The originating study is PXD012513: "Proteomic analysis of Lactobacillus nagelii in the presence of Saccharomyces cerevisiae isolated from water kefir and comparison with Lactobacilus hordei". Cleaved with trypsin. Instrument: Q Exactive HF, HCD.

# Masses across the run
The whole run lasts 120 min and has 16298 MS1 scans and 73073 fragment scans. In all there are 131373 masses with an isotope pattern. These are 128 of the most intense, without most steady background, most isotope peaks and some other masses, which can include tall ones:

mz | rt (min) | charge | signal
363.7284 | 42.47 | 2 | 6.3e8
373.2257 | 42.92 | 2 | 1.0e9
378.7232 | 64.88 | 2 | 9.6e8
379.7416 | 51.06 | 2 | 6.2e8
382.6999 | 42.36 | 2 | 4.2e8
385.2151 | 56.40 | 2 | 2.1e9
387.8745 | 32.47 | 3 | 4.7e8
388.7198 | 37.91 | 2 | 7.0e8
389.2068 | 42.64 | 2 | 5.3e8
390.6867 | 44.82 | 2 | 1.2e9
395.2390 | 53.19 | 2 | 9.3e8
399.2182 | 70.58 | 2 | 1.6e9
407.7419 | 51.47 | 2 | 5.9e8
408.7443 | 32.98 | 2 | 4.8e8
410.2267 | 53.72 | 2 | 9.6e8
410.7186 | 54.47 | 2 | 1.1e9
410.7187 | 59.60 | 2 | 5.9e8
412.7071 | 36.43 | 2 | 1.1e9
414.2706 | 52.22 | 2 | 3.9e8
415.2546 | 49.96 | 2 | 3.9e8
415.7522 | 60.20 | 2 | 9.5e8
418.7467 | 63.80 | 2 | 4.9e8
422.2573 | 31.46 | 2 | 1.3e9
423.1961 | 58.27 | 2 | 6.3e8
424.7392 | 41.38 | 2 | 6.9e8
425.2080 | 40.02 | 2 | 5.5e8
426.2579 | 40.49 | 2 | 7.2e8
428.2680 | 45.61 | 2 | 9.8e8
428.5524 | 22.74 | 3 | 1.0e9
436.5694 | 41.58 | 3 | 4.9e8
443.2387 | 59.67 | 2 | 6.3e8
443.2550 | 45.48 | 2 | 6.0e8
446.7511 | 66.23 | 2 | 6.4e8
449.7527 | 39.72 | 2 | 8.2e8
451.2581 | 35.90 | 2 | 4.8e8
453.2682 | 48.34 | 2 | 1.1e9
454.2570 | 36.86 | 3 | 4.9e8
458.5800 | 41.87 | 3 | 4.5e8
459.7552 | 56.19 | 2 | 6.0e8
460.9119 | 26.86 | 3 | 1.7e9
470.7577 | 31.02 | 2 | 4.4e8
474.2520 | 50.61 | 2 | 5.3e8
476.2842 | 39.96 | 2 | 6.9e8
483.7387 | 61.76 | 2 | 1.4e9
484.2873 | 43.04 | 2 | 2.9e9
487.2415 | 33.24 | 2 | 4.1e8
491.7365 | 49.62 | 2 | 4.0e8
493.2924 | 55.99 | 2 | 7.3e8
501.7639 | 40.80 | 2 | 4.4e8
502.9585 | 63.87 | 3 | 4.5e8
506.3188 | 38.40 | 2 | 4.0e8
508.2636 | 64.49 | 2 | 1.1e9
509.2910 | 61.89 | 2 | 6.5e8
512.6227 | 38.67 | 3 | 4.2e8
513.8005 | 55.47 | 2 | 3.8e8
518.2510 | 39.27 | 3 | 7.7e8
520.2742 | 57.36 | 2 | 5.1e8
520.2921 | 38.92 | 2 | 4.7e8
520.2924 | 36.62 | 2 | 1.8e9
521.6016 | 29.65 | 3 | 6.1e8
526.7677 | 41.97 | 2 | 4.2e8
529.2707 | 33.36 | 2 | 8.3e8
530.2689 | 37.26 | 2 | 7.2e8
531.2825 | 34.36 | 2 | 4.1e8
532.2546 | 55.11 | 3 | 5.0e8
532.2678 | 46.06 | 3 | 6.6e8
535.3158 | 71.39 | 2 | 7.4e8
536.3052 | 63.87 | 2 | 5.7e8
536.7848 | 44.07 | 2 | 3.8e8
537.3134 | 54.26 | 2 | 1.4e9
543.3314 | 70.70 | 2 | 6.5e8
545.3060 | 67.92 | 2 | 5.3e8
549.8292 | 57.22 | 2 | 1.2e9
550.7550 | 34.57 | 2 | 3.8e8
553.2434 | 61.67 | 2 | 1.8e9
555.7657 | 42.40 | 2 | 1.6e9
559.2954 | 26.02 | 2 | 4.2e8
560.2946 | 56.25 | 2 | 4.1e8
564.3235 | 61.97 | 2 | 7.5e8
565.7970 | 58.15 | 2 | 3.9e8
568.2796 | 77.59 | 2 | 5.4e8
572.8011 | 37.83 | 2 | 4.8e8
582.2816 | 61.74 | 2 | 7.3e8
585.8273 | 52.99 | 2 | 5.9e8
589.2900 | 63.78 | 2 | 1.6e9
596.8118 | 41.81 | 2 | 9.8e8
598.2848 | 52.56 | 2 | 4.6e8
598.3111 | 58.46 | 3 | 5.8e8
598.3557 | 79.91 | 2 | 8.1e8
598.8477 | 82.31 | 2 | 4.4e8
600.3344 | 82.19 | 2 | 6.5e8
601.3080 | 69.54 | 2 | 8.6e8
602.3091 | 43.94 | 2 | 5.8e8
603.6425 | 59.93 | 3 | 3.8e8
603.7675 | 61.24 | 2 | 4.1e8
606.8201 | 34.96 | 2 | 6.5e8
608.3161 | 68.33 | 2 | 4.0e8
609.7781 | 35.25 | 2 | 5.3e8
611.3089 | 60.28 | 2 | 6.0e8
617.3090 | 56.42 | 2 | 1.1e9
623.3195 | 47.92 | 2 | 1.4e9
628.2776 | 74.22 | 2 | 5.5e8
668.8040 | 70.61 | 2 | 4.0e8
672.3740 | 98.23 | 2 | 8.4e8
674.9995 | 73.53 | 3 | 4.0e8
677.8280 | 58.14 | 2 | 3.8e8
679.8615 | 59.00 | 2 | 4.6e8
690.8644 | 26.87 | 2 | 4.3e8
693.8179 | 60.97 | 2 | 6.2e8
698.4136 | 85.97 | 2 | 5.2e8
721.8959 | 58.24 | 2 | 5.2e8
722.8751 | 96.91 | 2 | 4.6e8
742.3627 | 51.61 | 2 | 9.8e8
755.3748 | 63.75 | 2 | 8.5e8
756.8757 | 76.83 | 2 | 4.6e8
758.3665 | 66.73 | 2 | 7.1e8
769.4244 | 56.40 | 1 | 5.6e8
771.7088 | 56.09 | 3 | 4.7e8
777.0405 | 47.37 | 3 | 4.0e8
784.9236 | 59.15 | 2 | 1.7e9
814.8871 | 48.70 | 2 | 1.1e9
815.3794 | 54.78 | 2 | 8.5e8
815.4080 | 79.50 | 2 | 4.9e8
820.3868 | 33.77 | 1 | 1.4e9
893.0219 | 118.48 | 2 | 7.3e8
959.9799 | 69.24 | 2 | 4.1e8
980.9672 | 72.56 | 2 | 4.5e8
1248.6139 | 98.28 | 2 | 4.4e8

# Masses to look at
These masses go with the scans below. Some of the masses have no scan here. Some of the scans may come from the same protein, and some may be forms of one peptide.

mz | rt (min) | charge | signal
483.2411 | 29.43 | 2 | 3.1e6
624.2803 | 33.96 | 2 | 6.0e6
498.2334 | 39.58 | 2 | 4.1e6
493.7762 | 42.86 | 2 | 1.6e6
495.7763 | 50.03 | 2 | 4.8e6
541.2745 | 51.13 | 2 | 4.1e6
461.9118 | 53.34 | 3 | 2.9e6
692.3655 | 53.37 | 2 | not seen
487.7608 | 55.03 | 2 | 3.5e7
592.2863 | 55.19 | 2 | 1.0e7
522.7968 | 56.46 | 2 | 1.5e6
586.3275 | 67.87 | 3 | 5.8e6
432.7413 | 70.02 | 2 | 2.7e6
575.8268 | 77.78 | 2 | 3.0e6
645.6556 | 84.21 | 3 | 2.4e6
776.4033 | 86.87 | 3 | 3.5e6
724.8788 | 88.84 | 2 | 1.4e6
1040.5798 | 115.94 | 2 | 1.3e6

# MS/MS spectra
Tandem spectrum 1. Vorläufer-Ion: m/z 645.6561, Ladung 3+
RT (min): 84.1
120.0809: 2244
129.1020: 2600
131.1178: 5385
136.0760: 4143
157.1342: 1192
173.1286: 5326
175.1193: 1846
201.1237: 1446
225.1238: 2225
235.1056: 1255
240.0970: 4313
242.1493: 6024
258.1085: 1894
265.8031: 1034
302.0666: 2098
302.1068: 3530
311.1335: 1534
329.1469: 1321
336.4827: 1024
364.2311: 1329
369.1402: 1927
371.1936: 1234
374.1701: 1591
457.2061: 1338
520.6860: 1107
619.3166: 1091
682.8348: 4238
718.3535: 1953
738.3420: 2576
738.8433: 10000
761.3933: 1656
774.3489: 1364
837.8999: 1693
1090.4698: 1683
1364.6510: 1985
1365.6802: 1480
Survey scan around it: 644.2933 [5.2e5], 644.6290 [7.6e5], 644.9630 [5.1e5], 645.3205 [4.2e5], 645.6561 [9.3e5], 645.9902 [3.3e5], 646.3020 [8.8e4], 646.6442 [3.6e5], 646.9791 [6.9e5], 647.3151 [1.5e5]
Proposed peptides:
  LQEQAPFEMVHLYNSK via the M+1 peak 90%
Protein: Exodeoxyribonuclease 7 large subunit (xseA, A0A3Q8CDF7, Liquorilactobacillus hordei)
Ions assigned: y6 761.3933 | y11 1364.6510 | y11++ 682.8348 | y12++ +A 718.3535 | b2 +LQ 242.1493 | b3 +E 371.1936 | y1-H2O 129.1020 | y14-H2O++ 837.8999 | b2-NH3 225.1238 | int(EQA-H2O) 311.1335 | int(EQA) 329.1469 | int(PFE) 374.1701 | int(QEQA) 457.2061 | immonium F 120.0809 | immonium Y 136.0760

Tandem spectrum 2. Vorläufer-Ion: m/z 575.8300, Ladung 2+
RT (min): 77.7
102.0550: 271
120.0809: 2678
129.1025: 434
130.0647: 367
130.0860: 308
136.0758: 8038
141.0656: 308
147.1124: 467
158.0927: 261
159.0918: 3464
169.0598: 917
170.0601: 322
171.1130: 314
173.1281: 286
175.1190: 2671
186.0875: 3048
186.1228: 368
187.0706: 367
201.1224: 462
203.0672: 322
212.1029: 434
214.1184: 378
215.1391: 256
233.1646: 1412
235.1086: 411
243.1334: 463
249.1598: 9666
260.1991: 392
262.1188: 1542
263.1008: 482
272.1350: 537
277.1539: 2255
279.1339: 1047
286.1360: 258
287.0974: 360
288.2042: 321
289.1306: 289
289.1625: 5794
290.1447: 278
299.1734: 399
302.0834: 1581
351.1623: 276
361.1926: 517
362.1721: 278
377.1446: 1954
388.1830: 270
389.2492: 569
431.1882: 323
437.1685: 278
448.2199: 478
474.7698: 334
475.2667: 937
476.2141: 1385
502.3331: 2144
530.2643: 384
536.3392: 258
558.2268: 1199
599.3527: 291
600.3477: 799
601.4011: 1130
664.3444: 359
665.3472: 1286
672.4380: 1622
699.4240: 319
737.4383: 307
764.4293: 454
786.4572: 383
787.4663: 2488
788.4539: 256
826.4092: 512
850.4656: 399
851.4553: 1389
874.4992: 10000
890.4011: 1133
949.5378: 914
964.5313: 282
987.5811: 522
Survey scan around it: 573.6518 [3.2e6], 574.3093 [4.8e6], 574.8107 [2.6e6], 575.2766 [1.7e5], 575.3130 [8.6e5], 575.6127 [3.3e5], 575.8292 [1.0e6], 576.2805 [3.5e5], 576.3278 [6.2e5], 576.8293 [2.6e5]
Proposed peptides:
  YLSDAVITIR 90%
Protein: Endonuclease MutS2 (mutS2, A0A3S6QP20, Liquorilactobacillus hordei)
Ions assigned: y1 +R 175.1190 | y2 +I 288.2042 | y3 +T 389.2492 | y4 +I 502.3331 | y5 +V 601.4011 | y6 +A 672.4380 | y7 +D 787.4663 | y8 +S 874.4992 | y9 +L 987.5811 | b2 +YL 277.1539 | y1-NH3 158.0927 | a2 249.1598 | int(AV) 171.1130 | int(LS-CO) 173.1281 | int(DA) 187.0706 | int(LS) 201.1224 | int(SD) 203.0672 | int(IT) 215.1391 | immonium Y 136.0758

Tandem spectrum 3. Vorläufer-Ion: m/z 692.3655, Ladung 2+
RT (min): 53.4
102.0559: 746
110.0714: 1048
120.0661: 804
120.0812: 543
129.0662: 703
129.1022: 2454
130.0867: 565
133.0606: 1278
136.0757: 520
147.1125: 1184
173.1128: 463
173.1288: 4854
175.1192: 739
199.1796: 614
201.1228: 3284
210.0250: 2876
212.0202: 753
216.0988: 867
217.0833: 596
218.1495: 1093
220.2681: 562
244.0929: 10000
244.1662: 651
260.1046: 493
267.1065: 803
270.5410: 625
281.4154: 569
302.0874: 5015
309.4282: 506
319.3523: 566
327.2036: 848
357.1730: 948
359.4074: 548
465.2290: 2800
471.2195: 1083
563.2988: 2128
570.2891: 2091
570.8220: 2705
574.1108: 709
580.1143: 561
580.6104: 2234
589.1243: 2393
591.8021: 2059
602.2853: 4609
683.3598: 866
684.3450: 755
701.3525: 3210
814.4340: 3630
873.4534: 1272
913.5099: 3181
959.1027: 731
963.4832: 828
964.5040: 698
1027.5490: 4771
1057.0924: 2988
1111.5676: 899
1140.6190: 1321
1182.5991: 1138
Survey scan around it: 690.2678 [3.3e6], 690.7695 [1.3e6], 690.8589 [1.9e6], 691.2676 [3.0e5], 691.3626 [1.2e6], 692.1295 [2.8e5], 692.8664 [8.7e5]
Proposed peptides:
  DQLNVLVHGSSSK 99%
Protein: Endonuclease MutS2 (mutS2, A0A3S6QP20, Liquorilactobacillus hordei)
Ions assigned: y1 +K 147.1125 | y5 465.2290 | y6 +H 602.2853 | y7 +V 701.3525 | y8 +L 814.4340 | y9 +V 913.5099 | y10 +N 1027.5490 | y11 +L 1140.6190 | y11++ 570.8220 | b2 +DQ 244.0929 | b3 +L 357.1730 | b4 +N 471.2195 | b5 +V 570.2891 | b6 +L 683.3598 | y1-H2O 129.1022 | y1-NH3 130.0867 | a2 216.0988 | int(LNV) 327.2036 | immonium H 110.0714

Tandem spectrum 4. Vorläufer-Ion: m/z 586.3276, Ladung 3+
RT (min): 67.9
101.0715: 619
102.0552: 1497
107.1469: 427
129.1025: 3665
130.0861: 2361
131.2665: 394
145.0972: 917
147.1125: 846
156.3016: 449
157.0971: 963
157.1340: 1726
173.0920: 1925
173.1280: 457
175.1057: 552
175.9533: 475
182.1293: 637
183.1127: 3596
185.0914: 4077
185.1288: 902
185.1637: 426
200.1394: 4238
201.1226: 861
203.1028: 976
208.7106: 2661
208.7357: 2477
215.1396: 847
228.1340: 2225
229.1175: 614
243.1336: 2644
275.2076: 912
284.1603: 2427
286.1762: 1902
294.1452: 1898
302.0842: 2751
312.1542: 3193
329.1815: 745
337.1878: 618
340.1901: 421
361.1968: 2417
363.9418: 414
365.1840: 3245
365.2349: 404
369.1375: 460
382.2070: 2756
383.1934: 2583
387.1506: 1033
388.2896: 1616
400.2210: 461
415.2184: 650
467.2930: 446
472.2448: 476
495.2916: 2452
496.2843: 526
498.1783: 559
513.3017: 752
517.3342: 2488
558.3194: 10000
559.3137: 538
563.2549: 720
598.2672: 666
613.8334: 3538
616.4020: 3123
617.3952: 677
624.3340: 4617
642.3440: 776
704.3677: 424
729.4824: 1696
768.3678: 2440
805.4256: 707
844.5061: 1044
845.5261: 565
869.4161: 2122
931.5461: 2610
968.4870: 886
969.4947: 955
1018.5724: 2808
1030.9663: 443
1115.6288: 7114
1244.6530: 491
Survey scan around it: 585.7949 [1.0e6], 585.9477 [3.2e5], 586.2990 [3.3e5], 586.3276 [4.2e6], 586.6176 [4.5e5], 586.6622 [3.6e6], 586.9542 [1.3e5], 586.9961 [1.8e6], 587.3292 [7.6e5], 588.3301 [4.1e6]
Proposed peptides:
  QVTALEPSSDIVEIKK 99%
Protein: Endonuclease MutS2 (mutS2, A0A3S6QP20, Liquorilactobacillus hordei)
Ions assigned: y1 +K 147.1125 | y2 +K 275.2076 | y3 +I 388.2896 | y4 +E 517.3342 | y5 +V 616.4020 | y6 +I 729.4824 | y7 +D 844.5061 | y8 +S 931.5461 | y9 +S 1018.5724 | y10 +P 1115.6288 | y10++ 558.3194 | b2 +QV 228.1340 | b3 +T 329.1815 | b4 +A 400.2210 | b5 +L 513.3017 | b6 +E 642.3440 | y1-H2O 129.1025 | y1-NH3 130.0861 | y11-H2O++ 613.8334 | b3-NH3 312.1542 | b4-H2O 382.2070 | b4-NH3 383.1934 | b5-H2O 495.2916 | b6-H2O 624.3340 | a1 101.0715 | a2 200.1394 | int(TA-CO) 145.0972 | int(PS-CO) 157.0971 | int(AL-CO) 157.1340 | int(TA) 173.0920 | int(VT-CO) 173.1280 | int(VT-H2O) 183.1127 | int(PS) 185.0914 | int(AL) 185.1288 | int(VT) 201.1226 | int(LE-CO) 215.1396 | int(DI) 229.1175 | int(LE) 243.1336 | int(TAL) 286.1762 | int(PSSD) 387.1506 | int(TALE) 415.2184 | immonium E 102.0552

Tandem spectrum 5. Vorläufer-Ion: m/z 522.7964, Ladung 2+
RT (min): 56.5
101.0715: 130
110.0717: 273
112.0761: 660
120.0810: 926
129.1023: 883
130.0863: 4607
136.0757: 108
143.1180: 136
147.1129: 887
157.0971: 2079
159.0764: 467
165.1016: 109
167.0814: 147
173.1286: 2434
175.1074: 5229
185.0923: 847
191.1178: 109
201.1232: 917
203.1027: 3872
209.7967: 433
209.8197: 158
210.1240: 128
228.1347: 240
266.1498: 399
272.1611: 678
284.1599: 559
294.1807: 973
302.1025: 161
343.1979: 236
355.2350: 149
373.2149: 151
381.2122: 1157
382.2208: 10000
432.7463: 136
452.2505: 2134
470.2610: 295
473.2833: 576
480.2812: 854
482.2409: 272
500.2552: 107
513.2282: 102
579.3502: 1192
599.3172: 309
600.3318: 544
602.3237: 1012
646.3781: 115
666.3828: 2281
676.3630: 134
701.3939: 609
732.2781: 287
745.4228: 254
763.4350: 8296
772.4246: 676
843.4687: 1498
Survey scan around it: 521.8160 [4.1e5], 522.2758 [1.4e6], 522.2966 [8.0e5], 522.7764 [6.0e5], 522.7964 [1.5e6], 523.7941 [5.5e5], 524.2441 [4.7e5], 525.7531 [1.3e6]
Proposed peptides:
  SIAAVEGQLR via the M+1 peak 70%
Protein: Endonuclease MutS2 (mutS2, A0A3S6QP20, Liquorilactobacillus hordei), if the peptide is right
Ions assigned: y4 473.2833 | y5 +E 602.3237 | y6 +V 701.3939 | y7 +A 772.4246 | y8 +A 843.4687 | b2 +SI 201.1232 | b3 +A 272.1611 | b4 +A 343.1979 | a2 173.1286 | immonium Q 101.0715

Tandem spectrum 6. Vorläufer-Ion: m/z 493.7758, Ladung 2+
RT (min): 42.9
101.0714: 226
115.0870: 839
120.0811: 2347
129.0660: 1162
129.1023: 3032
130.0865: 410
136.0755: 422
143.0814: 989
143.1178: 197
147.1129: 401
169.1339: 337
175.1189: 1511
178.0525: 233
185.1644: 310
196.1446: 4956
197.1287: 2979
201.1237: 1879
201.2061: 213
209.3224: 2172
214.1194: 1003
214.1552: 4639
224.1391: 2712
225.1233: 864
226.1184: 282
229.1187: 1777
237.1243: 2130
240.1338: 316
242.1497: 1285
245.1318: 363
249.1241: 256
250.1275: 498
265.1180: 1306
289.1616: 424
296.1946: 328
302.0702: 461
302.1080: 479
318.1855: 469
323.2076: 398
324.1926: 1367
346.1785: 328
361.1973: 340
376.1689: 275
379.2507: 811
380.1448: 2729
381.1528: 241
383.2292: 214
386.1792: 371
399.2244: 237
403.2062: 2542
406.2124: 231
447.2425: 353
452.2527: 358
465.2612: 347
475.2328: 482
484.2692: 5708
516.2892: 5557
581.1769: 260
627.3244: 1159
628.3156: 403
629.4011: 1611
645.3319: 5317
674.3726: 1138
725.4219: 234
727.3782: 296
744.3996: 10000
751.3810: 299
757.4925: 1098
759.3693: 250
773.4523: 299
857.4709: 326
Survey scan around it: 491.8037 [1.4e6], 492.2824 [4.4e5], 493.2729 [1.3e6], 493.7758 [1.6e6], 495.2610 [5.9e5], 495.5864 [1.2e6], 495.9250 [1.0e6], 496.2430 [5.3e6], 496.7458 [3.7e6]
Proposed peptides:
  QIVELNNR via the M+1 peak 99%
Protein: Endonuclease MutS2 (mutS2, A0A3S6QP20, Liquorilactobacillus hordei)
Ions assigned: y1 +R 175.1189 | y2 +N 289.1616 | y3 +N 403.2062 | y4 +L 516.2892 | y5 +E 645.3319 | y6 +V 744.3996 | b2 +QI 242.1497 | y3-NH3 386.1792 | y5-H2O 627.3244 | y6-NH3 727.3782 | b2-H2O 224.1391 | b2-NH3 225.1233 | b3-H2O 323.2076 | b3-NH3 324.1926 | b4-H2O 452.2527 | a1 101.0714 | a2 214.1552 | p-H2O++ 484.2692 | int(VE-CO) 201.1237 | int(VE) 229.1187

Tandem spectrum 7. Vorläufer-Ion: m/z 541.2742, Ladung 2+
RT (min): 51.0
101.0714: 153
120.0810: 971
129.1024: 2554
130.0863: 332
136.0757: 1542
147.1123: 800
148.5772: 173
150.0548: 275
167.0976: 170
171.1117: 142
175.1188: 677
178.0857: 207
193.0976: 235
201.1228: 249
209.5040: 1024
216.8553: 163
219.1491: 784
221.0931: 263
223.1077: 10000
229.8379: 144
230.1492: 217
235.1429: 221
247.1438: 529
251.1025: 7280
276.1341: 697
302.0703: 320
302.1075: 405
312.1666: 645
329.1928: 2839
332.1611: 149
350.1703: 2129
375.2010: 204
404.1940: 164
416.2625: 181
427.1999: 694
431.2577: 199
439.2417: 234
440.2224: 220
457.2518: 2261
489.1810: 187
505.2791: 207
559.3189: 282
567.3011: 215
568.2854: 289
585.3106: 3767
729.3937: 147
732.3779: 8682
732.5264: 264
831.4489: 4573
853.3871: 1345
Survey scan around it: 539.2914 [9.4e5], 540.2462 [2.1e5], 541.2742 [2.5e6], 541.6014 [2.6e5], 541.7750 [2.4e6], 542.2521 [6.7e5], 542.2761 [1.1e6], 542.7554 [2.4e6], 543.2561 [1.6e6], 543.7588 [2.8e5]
Proposed peptides:
  SYVFQQPGR 99%
Protein: Exodeoxyribonuclease 7 large subunit (xseA, A0A3Q8CDF7, Liquorilactobacillus hordei)
Ions assigned: y1 +R 175.1188 | y3 +PG 329.1928 | y4 +Q 457.2518 | y5 +Q 585.3106 | y6 +F 732.3779 | y7 +V 831.4489 | b2 +SY 251.1025 | b3 +V 350.1703 | y3-NH3 312.1666 | y4-H2O 439.2417 | y4-NH3 440.2224 | y5-NH3 568.2854 | b3-H2O 332.1611 | a2 223.1077 | int(VF-CO) 219.1491 | int(VF) 247.1438 | int(FQ) 276.1341 | int(VFQ) 375.2010 | int(FQQ) 404.1940 | immonium Q 101.0714 | immonium F 120.0810 | immonium Y 136.0757

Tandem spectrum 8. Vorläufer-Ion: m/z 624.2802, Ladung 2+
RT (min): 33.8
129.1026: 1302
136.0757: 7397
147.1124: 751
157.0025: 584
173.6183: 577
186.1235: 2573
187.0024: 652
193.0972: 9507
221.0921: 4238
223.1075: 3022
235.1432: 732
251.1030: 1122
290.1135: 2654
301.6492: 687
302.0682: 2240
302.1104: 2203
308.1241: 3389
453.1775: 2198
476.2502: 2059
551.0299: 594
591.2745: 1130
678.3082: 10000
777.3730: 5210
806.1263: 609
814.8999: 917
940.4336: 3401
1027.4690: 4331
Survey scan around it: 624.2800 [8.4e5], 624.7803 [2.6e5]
Proposed peptides:
  GYSYVSDSNQK 99%
Protein: Exodeoxyribonuclease 7 large subunit (xseA, A0A3Q8CDF7, Liquorilactobacillus hordei)
Ions assigned: y1 +K 147.1124 | y4 +SNQ 476.2502 | y5 +D 591.2745 | y6 +S 678.3082 | y7 +V 777.3730 | y8 +Y 940.4336 | y9 +S 1027.4690 | b2 +GY 221.0921 | b3 +S 308.1241 | y1-H2O 129.1026 | b3-H2O 290.1135 | b4-H2O 453.1775 | a2 193.0972 | int(YS-CO) 223.1075 | int(YS) 251.1030 | immonium Y 136.0757

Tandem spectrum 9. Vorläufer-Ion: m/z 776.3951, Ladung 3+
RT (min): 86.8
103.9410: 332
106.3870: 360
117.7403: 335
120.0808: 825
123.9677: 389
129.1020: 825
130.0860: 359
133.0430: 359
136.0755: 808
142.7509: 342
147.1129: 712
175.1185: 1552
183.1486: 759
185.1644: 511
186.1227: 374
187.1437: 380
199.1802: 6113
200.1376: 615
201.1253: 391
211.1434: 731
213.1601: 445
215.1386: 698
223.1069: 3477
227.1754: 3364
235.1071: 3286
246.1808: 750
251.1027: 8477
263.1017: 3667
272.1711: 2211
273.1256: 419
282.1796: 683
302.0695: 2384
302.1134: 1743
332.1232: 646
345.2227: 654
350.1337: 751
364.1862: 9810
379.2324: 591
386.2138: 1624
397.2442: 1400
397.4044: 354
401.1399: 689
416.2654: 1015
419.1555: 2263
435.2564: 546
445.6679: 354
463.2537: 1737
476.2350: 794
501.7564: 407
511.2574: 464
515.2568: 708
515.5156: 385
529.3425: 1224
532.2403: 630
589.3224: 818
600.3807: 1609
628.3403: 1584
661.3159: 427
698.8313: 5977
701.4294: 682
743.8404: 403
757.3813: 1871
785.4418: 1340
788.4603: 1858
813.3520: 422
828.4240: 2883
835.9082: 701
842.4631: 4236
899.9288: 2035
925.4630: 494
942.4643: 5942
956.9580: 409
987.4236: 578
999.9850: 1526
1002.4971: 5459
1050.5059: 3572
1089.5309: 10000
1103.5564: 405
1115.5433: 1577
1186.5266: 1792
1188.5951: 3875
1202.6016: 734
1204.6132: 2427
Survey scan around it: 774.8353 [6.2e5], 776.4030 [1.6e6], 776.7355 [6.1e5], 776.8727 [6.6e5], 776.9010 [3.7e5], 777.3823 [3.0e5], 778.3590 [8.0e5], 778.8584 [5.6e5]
Proposed peptides:
  LLTSIEGDGHVTDEASTALAGIR via the M+1 peak 90%
Protein: Endonuclease MutS2 (mutS2, A0A3S6QP20, Liquorilactobacillus hordei)
Ions assigned: y1 +R 175.1185 | y3 +GI 345.2227 | y4 +A 416.2654 | y5 +L 529.3425 | y6 +A 600.3807 | y7 +T 701.4294 | y8 +S 788.4603 | y11 +DEA 1103.5564 | y12 +T 1204.6132 | y18++ 899.9288 | y20++ +SI 999.9850 | y21++ +T 1050.5059 | b2 +LL 227.1754 | y9-NH3 842.4631 | b4-H2O 397.2442 | a2 199.1802

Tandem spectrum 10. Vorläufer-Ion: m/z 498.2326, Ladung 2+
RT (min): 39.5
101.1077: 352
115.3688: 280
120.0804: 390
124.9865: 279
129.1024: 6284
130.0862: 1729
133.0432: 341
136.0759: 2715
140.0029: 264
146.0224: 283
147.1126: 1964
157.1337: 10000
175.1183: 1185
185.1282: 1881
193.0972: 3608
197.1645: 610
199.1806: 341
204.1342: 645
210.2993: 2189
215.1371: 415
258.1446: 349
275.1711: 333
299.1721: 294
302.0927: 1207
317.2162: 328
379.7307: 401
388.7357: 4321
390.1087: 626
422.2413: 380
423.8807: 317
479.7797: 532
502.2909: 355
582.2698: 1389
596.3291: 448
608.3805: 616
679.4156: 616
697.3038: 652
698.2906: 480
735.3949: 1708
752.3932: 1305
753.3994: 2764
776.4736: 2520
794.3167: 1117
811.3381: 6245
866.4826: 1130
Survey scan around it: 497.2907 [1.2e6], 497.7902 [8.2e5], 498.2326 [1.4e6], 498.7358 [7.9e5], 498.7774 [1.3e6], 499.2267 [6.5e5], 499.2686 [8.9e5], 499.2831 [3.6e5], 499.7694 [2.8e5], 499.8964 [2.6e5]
Proposed peptides:
  AINDC(+57.02)FQK 99%
Protein: Exodeoxyribonuclease 7 large subunit (xseA, A0A3Q8CDF7, Liquorilactobacillus hordei)
Ions assigned: y1 +K 147.1126 | y2 +Q 275.1711 | y3 +F 422.2413 | y4 +C(+57.02) 582.2698 | y6 +ND 811.3381 | b2 +AI 185.1282 | b3 +N 299.1721 | y1-H2O 129.1024 | y1-NH3 130.0862 | y2-NH3 258.1446 | y6-NH3 794.3167 | a2 157.1337 | int(NDC(+57.02)) 390.1087 | immonium K 101.1077 | immonium F 120.0804 | immonium C(cam) 133.0432

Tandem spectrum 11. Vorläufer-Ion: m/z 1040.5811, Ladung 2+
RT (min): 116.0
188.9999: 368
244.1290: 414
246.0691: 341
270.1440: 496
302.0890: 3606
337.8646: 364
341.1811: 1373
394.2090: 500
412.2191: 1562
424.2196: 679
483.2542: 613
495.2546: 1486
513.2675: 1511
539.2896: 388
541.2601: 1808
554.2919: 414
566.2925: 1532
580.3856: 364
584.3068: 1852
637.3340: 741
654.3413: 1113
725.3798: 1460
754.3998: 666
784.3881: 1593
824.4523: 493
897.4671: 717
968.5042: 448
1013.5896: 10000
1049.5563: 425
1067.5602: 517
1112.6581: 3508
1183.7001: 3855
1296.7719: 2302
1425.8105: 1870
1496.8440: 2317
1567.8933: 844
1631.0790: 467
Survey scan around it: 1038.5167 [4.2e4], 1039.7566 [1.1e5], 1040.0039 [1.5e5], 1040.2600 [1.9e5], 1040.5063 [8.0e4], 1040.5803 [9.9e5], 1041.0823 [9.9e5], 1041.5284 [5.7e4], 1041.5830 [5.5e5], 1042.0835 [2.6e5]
Proposed peptides:
  AATPTAAAELAVPVLSDELLK 90%
Protein: Exodeoxyribonuclease 7 large subunit (xseA, A0A3Q8CDF7, Liquorilactobacillus hordei)
Ions assigned: y9 1013.5896 | y10 +V 1112.6581 | y11 +A 1183.7001 | y12 +L 1296.7719 | y13 +E 1425.8105 | y14 +A 1496.8440 | y15 +A 1567.8933 | b3 +AAT 244.1290 | b4 +P 341.1811 | b6 +TA 513.2675 | b7 +A 584.3068 | b9 +AE 784.3881 | b10 +L 897.4671 | b11 +A 968.5042 | b12 +V 1067.5602 | b5-H2O 424.2196 | b6-H2O 495.2546 | b7-H2O 566.2925 | b8-H2O 637.3340 | b12-H2O 1049.5563 | int(ATP) 270.1440 | int(PTAAA) 412.2191 | int(PTAAAE) 541.2601

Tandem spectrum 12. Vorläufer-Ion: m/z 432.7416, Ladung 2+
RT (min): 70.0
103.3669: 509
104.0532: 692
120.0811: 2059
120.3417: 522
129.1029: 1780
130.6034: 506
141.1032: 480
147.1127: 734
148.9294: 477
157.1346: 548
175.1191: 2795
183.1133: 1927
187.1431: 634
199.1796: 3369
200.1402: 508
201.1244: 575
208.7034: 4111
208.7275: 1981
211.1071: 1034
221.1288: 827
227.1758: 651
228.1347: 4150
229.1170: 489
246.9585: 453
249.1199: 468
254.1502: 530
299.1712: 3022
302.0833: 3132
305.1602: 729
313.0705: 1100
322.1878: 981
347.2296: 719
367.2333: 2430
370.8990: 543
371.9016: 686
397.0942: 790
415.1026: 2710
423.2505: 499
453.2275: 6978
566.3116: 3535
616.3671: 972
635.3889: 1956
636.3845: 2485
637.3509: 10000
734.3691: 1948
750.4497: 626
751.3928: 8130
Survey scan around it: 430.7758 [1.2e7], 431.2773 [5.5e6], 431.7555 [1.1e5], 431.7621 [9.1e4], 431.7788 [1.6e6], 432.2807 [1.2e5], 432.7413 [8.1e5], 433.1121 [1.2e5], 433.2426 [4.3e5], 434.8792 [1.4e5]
Proposed peptides:
  INAIMFR 99%
Protein: Exodeoxyribonuclease 7 large subunit (xseA, A0A3Q8CDF7, Liquorilactobacillus hordei)
Ions assigned: y1 +R 175.1191 | y2 +F 322.1878 | y3 +M 453.2275 | y4 +I 566.3116 | y5 +A 637.3509 | y6 +N 751.3928 | b2 +IN 228.1347 | b3 +A 299.1712 | y2-NH3 305.1602 | y6-NH3 734.3691 | b2-NH3 211.1071 | a2 200.1402 | immonium M 104.0532 | immonium F 120.0811

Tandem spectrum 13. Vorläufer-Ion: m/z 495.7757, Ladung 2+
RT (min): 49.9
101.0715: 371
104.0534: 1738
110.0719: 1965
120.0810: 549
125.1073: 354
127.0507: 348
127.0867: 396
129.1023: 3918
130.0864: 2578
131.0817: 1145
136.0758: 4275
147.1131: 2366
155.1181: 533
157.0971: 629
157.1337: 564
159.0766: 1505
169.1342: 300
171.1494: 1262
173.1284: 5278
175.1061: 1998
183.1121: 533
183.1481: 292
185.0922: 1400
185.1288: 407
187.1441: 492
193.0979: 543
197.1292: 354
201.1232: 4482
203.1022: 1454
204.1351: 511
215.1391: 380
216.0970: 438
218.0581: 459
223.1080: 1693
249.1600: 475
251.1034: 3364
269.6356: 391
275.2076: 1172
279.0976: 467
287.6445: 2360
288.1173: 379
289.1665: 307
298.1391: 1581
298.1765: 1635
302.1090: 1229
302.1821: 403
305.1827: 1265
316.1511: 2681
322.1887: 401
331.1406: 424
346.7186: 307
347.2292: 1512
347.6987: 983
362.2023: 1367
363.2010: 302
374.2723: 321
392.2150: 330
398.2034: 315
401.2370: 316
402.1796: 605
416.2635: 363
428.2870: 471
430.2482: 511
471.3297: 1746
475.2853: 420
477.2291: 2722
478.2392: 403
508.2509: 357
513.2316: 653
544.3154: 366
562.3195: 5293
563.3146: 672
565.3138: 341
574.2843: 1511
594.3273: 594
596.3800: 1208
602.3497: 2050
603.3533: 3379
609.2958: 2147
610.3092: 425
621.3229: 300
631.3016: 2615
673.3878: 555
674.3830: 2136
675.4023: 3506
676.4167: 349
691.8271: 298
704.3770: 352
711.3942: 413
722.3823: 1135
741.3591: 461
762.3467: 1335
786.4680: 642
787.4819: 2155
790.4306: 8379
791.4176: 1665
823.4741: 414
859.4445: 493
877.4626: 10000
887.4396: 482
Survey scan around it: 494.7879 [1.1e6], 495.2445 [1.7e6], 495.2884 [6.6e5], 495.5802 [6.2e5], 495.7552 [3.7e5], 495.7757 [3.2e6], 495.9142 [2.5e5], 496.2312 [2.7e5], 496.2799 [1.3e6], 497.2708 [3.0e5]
Proposed peptides:
  LSDISQSLK 99%
Protein: Endonuclease MutS2 (mutS2, A0A3S6QP20, Liquorilactobacillus hordei)
Ions assigned: y1 +K 147.1131 | y3 +SL 347.2292 | y4 +Q 475.2853 | y5 +S 562.3195 | y6 +I 675.4023 | y7 +D 790.4306 | y8 +S 877.4626 | b2 +LS 201.1232 | b3 +D 316.1511 | y1-H2O 129.1023 | y1-NH3 130.0864 | y8-H2O 859.4445 | b2-H2O 183.1121 | b3-H2O 298.1391 | a2 173.1284 | immonium Q 101.0715
Apparently also in the isolation window: TTLAPLSSAK/2 at m/z 494.79, with b2 203.1022 | y3 305.1827 | y4 392.2150 | y6 602.3497 | y7 673.3878 | y8 786.4680

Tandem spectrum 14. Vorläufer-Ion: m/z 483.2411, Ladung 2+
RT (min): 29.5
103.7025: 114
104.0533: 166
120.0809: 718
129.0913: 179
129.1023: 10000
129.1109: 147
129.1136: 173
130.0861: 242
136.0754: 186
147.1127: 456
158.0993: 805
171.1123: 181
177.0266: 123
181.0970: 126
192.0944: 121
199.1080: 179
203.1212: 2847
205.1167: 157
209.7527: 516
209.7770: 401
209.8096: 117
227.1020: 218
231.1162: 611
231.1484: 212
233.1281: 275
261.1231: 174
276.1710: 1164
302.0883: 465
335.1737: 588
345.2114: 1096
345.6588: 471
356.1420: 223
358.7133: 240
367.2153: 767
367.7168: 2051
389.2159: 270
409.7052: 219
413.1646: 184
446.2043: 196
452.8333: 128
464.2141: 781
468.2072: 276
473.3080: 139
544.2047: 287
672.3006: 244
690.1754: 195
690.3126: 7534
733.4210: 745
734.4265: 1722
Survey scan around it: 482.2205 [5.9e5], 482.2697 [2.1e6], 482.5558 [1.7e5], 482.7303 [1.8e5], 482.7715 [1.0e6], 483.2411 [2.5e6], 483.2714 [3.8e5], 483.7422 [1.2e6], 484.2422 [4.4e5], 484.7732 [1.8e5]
Proposed peptides:
  FKPEEGMK 85%
Protein: Exodeoxyribonuclease 7 large subunit (xseA, A0A3Q8CDF7, Liquorilactobacillus hordei)
Ions assigned: y1 +K 147.1127 | y3 +GM 335.1737 | y4 +E 464.2141 | y6 +PE 690.3126 | y6++ 345.6588 | y7++ +K 409.7052 | b2 +FK 276.1710 | y1-H2O 129.1023 | y1-NH3 130.0861 | y2-NH3 261.1231 | y4-H2O 446.2043 | y6-H2O 672.3006 | int(PEE) 356.1420 | int(PEEG) 413.1646 | int(PEEGM) 544.2047 | immonium M 104.0533 | immonium F 120.0809

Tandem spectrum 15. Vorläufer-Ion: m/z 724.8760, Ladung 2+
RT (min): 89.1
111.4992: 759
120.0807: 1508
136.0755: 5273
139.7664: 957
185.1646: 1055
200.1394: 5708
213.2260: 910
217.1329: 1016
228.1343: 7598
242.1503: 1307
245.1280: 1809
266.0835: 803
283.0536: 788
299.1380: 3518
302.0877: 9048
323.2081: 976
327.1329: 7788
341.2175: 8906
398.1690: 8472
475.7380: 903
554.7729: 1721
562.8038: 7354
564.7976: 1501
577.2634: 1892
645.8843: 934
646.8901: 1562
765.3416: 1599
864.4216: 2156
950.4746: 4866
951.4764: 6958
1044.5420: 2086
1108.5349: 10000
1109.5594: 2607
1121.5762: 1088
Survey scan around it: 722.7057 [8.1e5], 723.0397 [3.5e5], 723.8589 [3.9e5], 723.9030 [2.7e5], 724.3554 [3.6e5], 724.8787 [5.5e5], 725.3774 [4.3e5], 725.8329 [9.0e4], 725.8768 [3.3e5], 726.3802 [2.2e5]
Proposed peptides:
  NLLPFVSTPM(+15.99)GEK 90%
Protein: Endonuclease MutS2 (mutS2, A0A3S6QP20, Liquorilactobacillus hordei)
Ions assigned: y5 577.2634 | y7 +ST 765.3416 | y8 +V 864.4216 | y10 +PF 1108.5349 | y10++ 554.7729 | b2 +NL 228.1343 | b3 +L 341.2175 | y10-CH4SO 1044.5420 | b3-H2O 323.2081 | a2 200.1394 | immonium F 120.0807

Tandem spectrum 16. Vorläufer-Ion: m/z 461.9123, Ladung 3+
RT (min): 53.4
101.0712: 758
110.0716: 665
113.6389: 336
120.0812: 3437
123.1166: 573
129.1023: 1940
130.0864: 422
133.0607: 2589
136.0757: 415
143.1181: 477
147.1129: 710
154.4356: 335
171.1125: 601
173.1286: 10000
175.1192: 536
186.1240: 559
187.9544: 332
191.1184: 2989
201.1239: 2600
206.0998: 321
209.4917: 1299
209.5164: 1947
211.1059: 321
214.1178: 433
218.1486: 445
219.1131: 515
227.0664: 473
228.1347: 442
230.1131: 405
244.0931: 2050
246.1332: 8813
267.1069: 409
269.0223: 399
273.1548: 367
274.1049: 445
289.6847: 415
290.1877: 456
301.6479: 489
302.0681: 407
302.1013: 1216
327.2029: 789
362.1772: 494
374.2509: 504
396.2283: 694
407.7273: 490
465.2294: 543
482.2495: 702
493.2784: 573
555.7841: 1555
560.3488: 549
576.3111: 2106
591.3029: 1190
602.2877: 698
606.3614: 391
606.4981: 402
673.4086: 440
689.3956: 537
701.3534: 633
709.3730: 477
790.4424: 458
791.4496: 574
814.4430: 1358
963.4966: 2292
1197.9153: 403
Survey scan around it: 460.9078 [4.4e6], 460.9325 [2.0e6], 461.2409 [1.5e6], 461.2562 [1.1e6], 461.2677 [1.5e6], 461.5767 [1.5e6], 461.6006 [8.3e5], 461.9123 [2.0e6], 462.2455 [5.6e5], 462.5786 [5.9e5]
The same neutral mass as scan 3, at another charge and at about the same time. Recurring here: that scan's b2, y1, y5, y6, y7 and y8.
Proposed peptides:
  DQLNVLVHGSSSK 90%
Protein: Endonuclease MutS2 (mutS2, A0A3S6QP20, Liquorilactobacillus hordei)
Ions assigned: y1 +K 147.1129 | y5 465.2294 | y6 +H 602.2877 | y6++ 301.6479 | y7 +V 701.3534 | y8 +L 814.4430 | y8++ 407.7273 | b2 +DQ 244.0931 | y1-H2O 129.1023 | y1-NH3 130.0864 | b2-NH3 227.0664 | immonium Q 101.0712 | immonium H 110.0716
Apparently also in the isolation window: TVAFGDTLSDKAR/3 at m/z 460.91, with y1 175.1192 | b2 201.1239 | y3 374.2509 | y5 576.3111 | y6 689.3956 | y7 790.4424

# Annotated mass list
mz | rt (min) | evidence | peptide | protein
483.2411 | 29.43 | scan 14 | FKPEEGMK | xseA
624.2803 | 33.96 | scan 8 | GYSYVSDSNQK | xseA
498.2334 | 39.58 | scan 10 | AINDC(+57.02)FQK | xseA
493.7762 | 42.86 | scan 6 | QIVELNNR via the M+1 peak | mutS2
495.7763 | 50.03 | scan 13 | LSDISQSLK | mutS2
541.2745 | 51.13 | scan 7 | SYVFQQPGR | xseA
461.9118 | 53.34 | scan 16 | DQLNVLVHGSSSK | mutS2
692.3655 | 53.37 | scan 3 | DQLNVLVHGSSSK | mutS2
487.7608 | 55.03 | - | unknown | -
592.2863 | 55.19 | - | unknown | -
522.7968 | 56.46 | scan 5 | SIAAVEGQLR via the M+1 peak (uncertain) | mutS2, if the peptide is right
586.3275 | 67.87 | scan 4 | QVTALEPSSDIVEIKK | mutS2
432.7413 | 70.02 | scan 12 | INAIMFR | xseA
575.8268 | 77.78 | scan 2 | YLSDAVITIR | mutS2
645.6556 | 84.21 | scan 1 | LQEQAPFEMVHLYNSK via the M+1 peak | xseA
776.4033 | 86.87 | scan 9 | LLTSIEGDGHVTDEASTALAGIR via the M+1 peak | mutS2
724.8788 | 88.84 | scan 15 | NLLPFVSTPM(+15.99)GEK | mutS2
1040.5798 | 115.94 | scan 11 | AATPTAAAELAVPVLSDELLK | xseA

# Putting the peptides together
- Scans 1, 7, 8, 10, 11, 12 and 14: 7 peptides of Exodeoxyribonuclease 7 large subunit (xseA, A0A3Q8CDF7, Liquorilactobacillus hordei). These scans cover residues 57-63, 71-78, 251-271, 300-308, 346-361, 372-379 and 403-413 of its 450 residues.
- Scans 2, 3, 4, 6, 9, 13, 15 and 16: 7 peptides of Endonuclease MutS2 (mutS2, A0A3S6QP20, Liquorilactobacillus hordei). These scans cover residues 17-45, 68-76, 136-158, 170-192 and 228-235 of its 786 residues. Scan 5 may belong here too.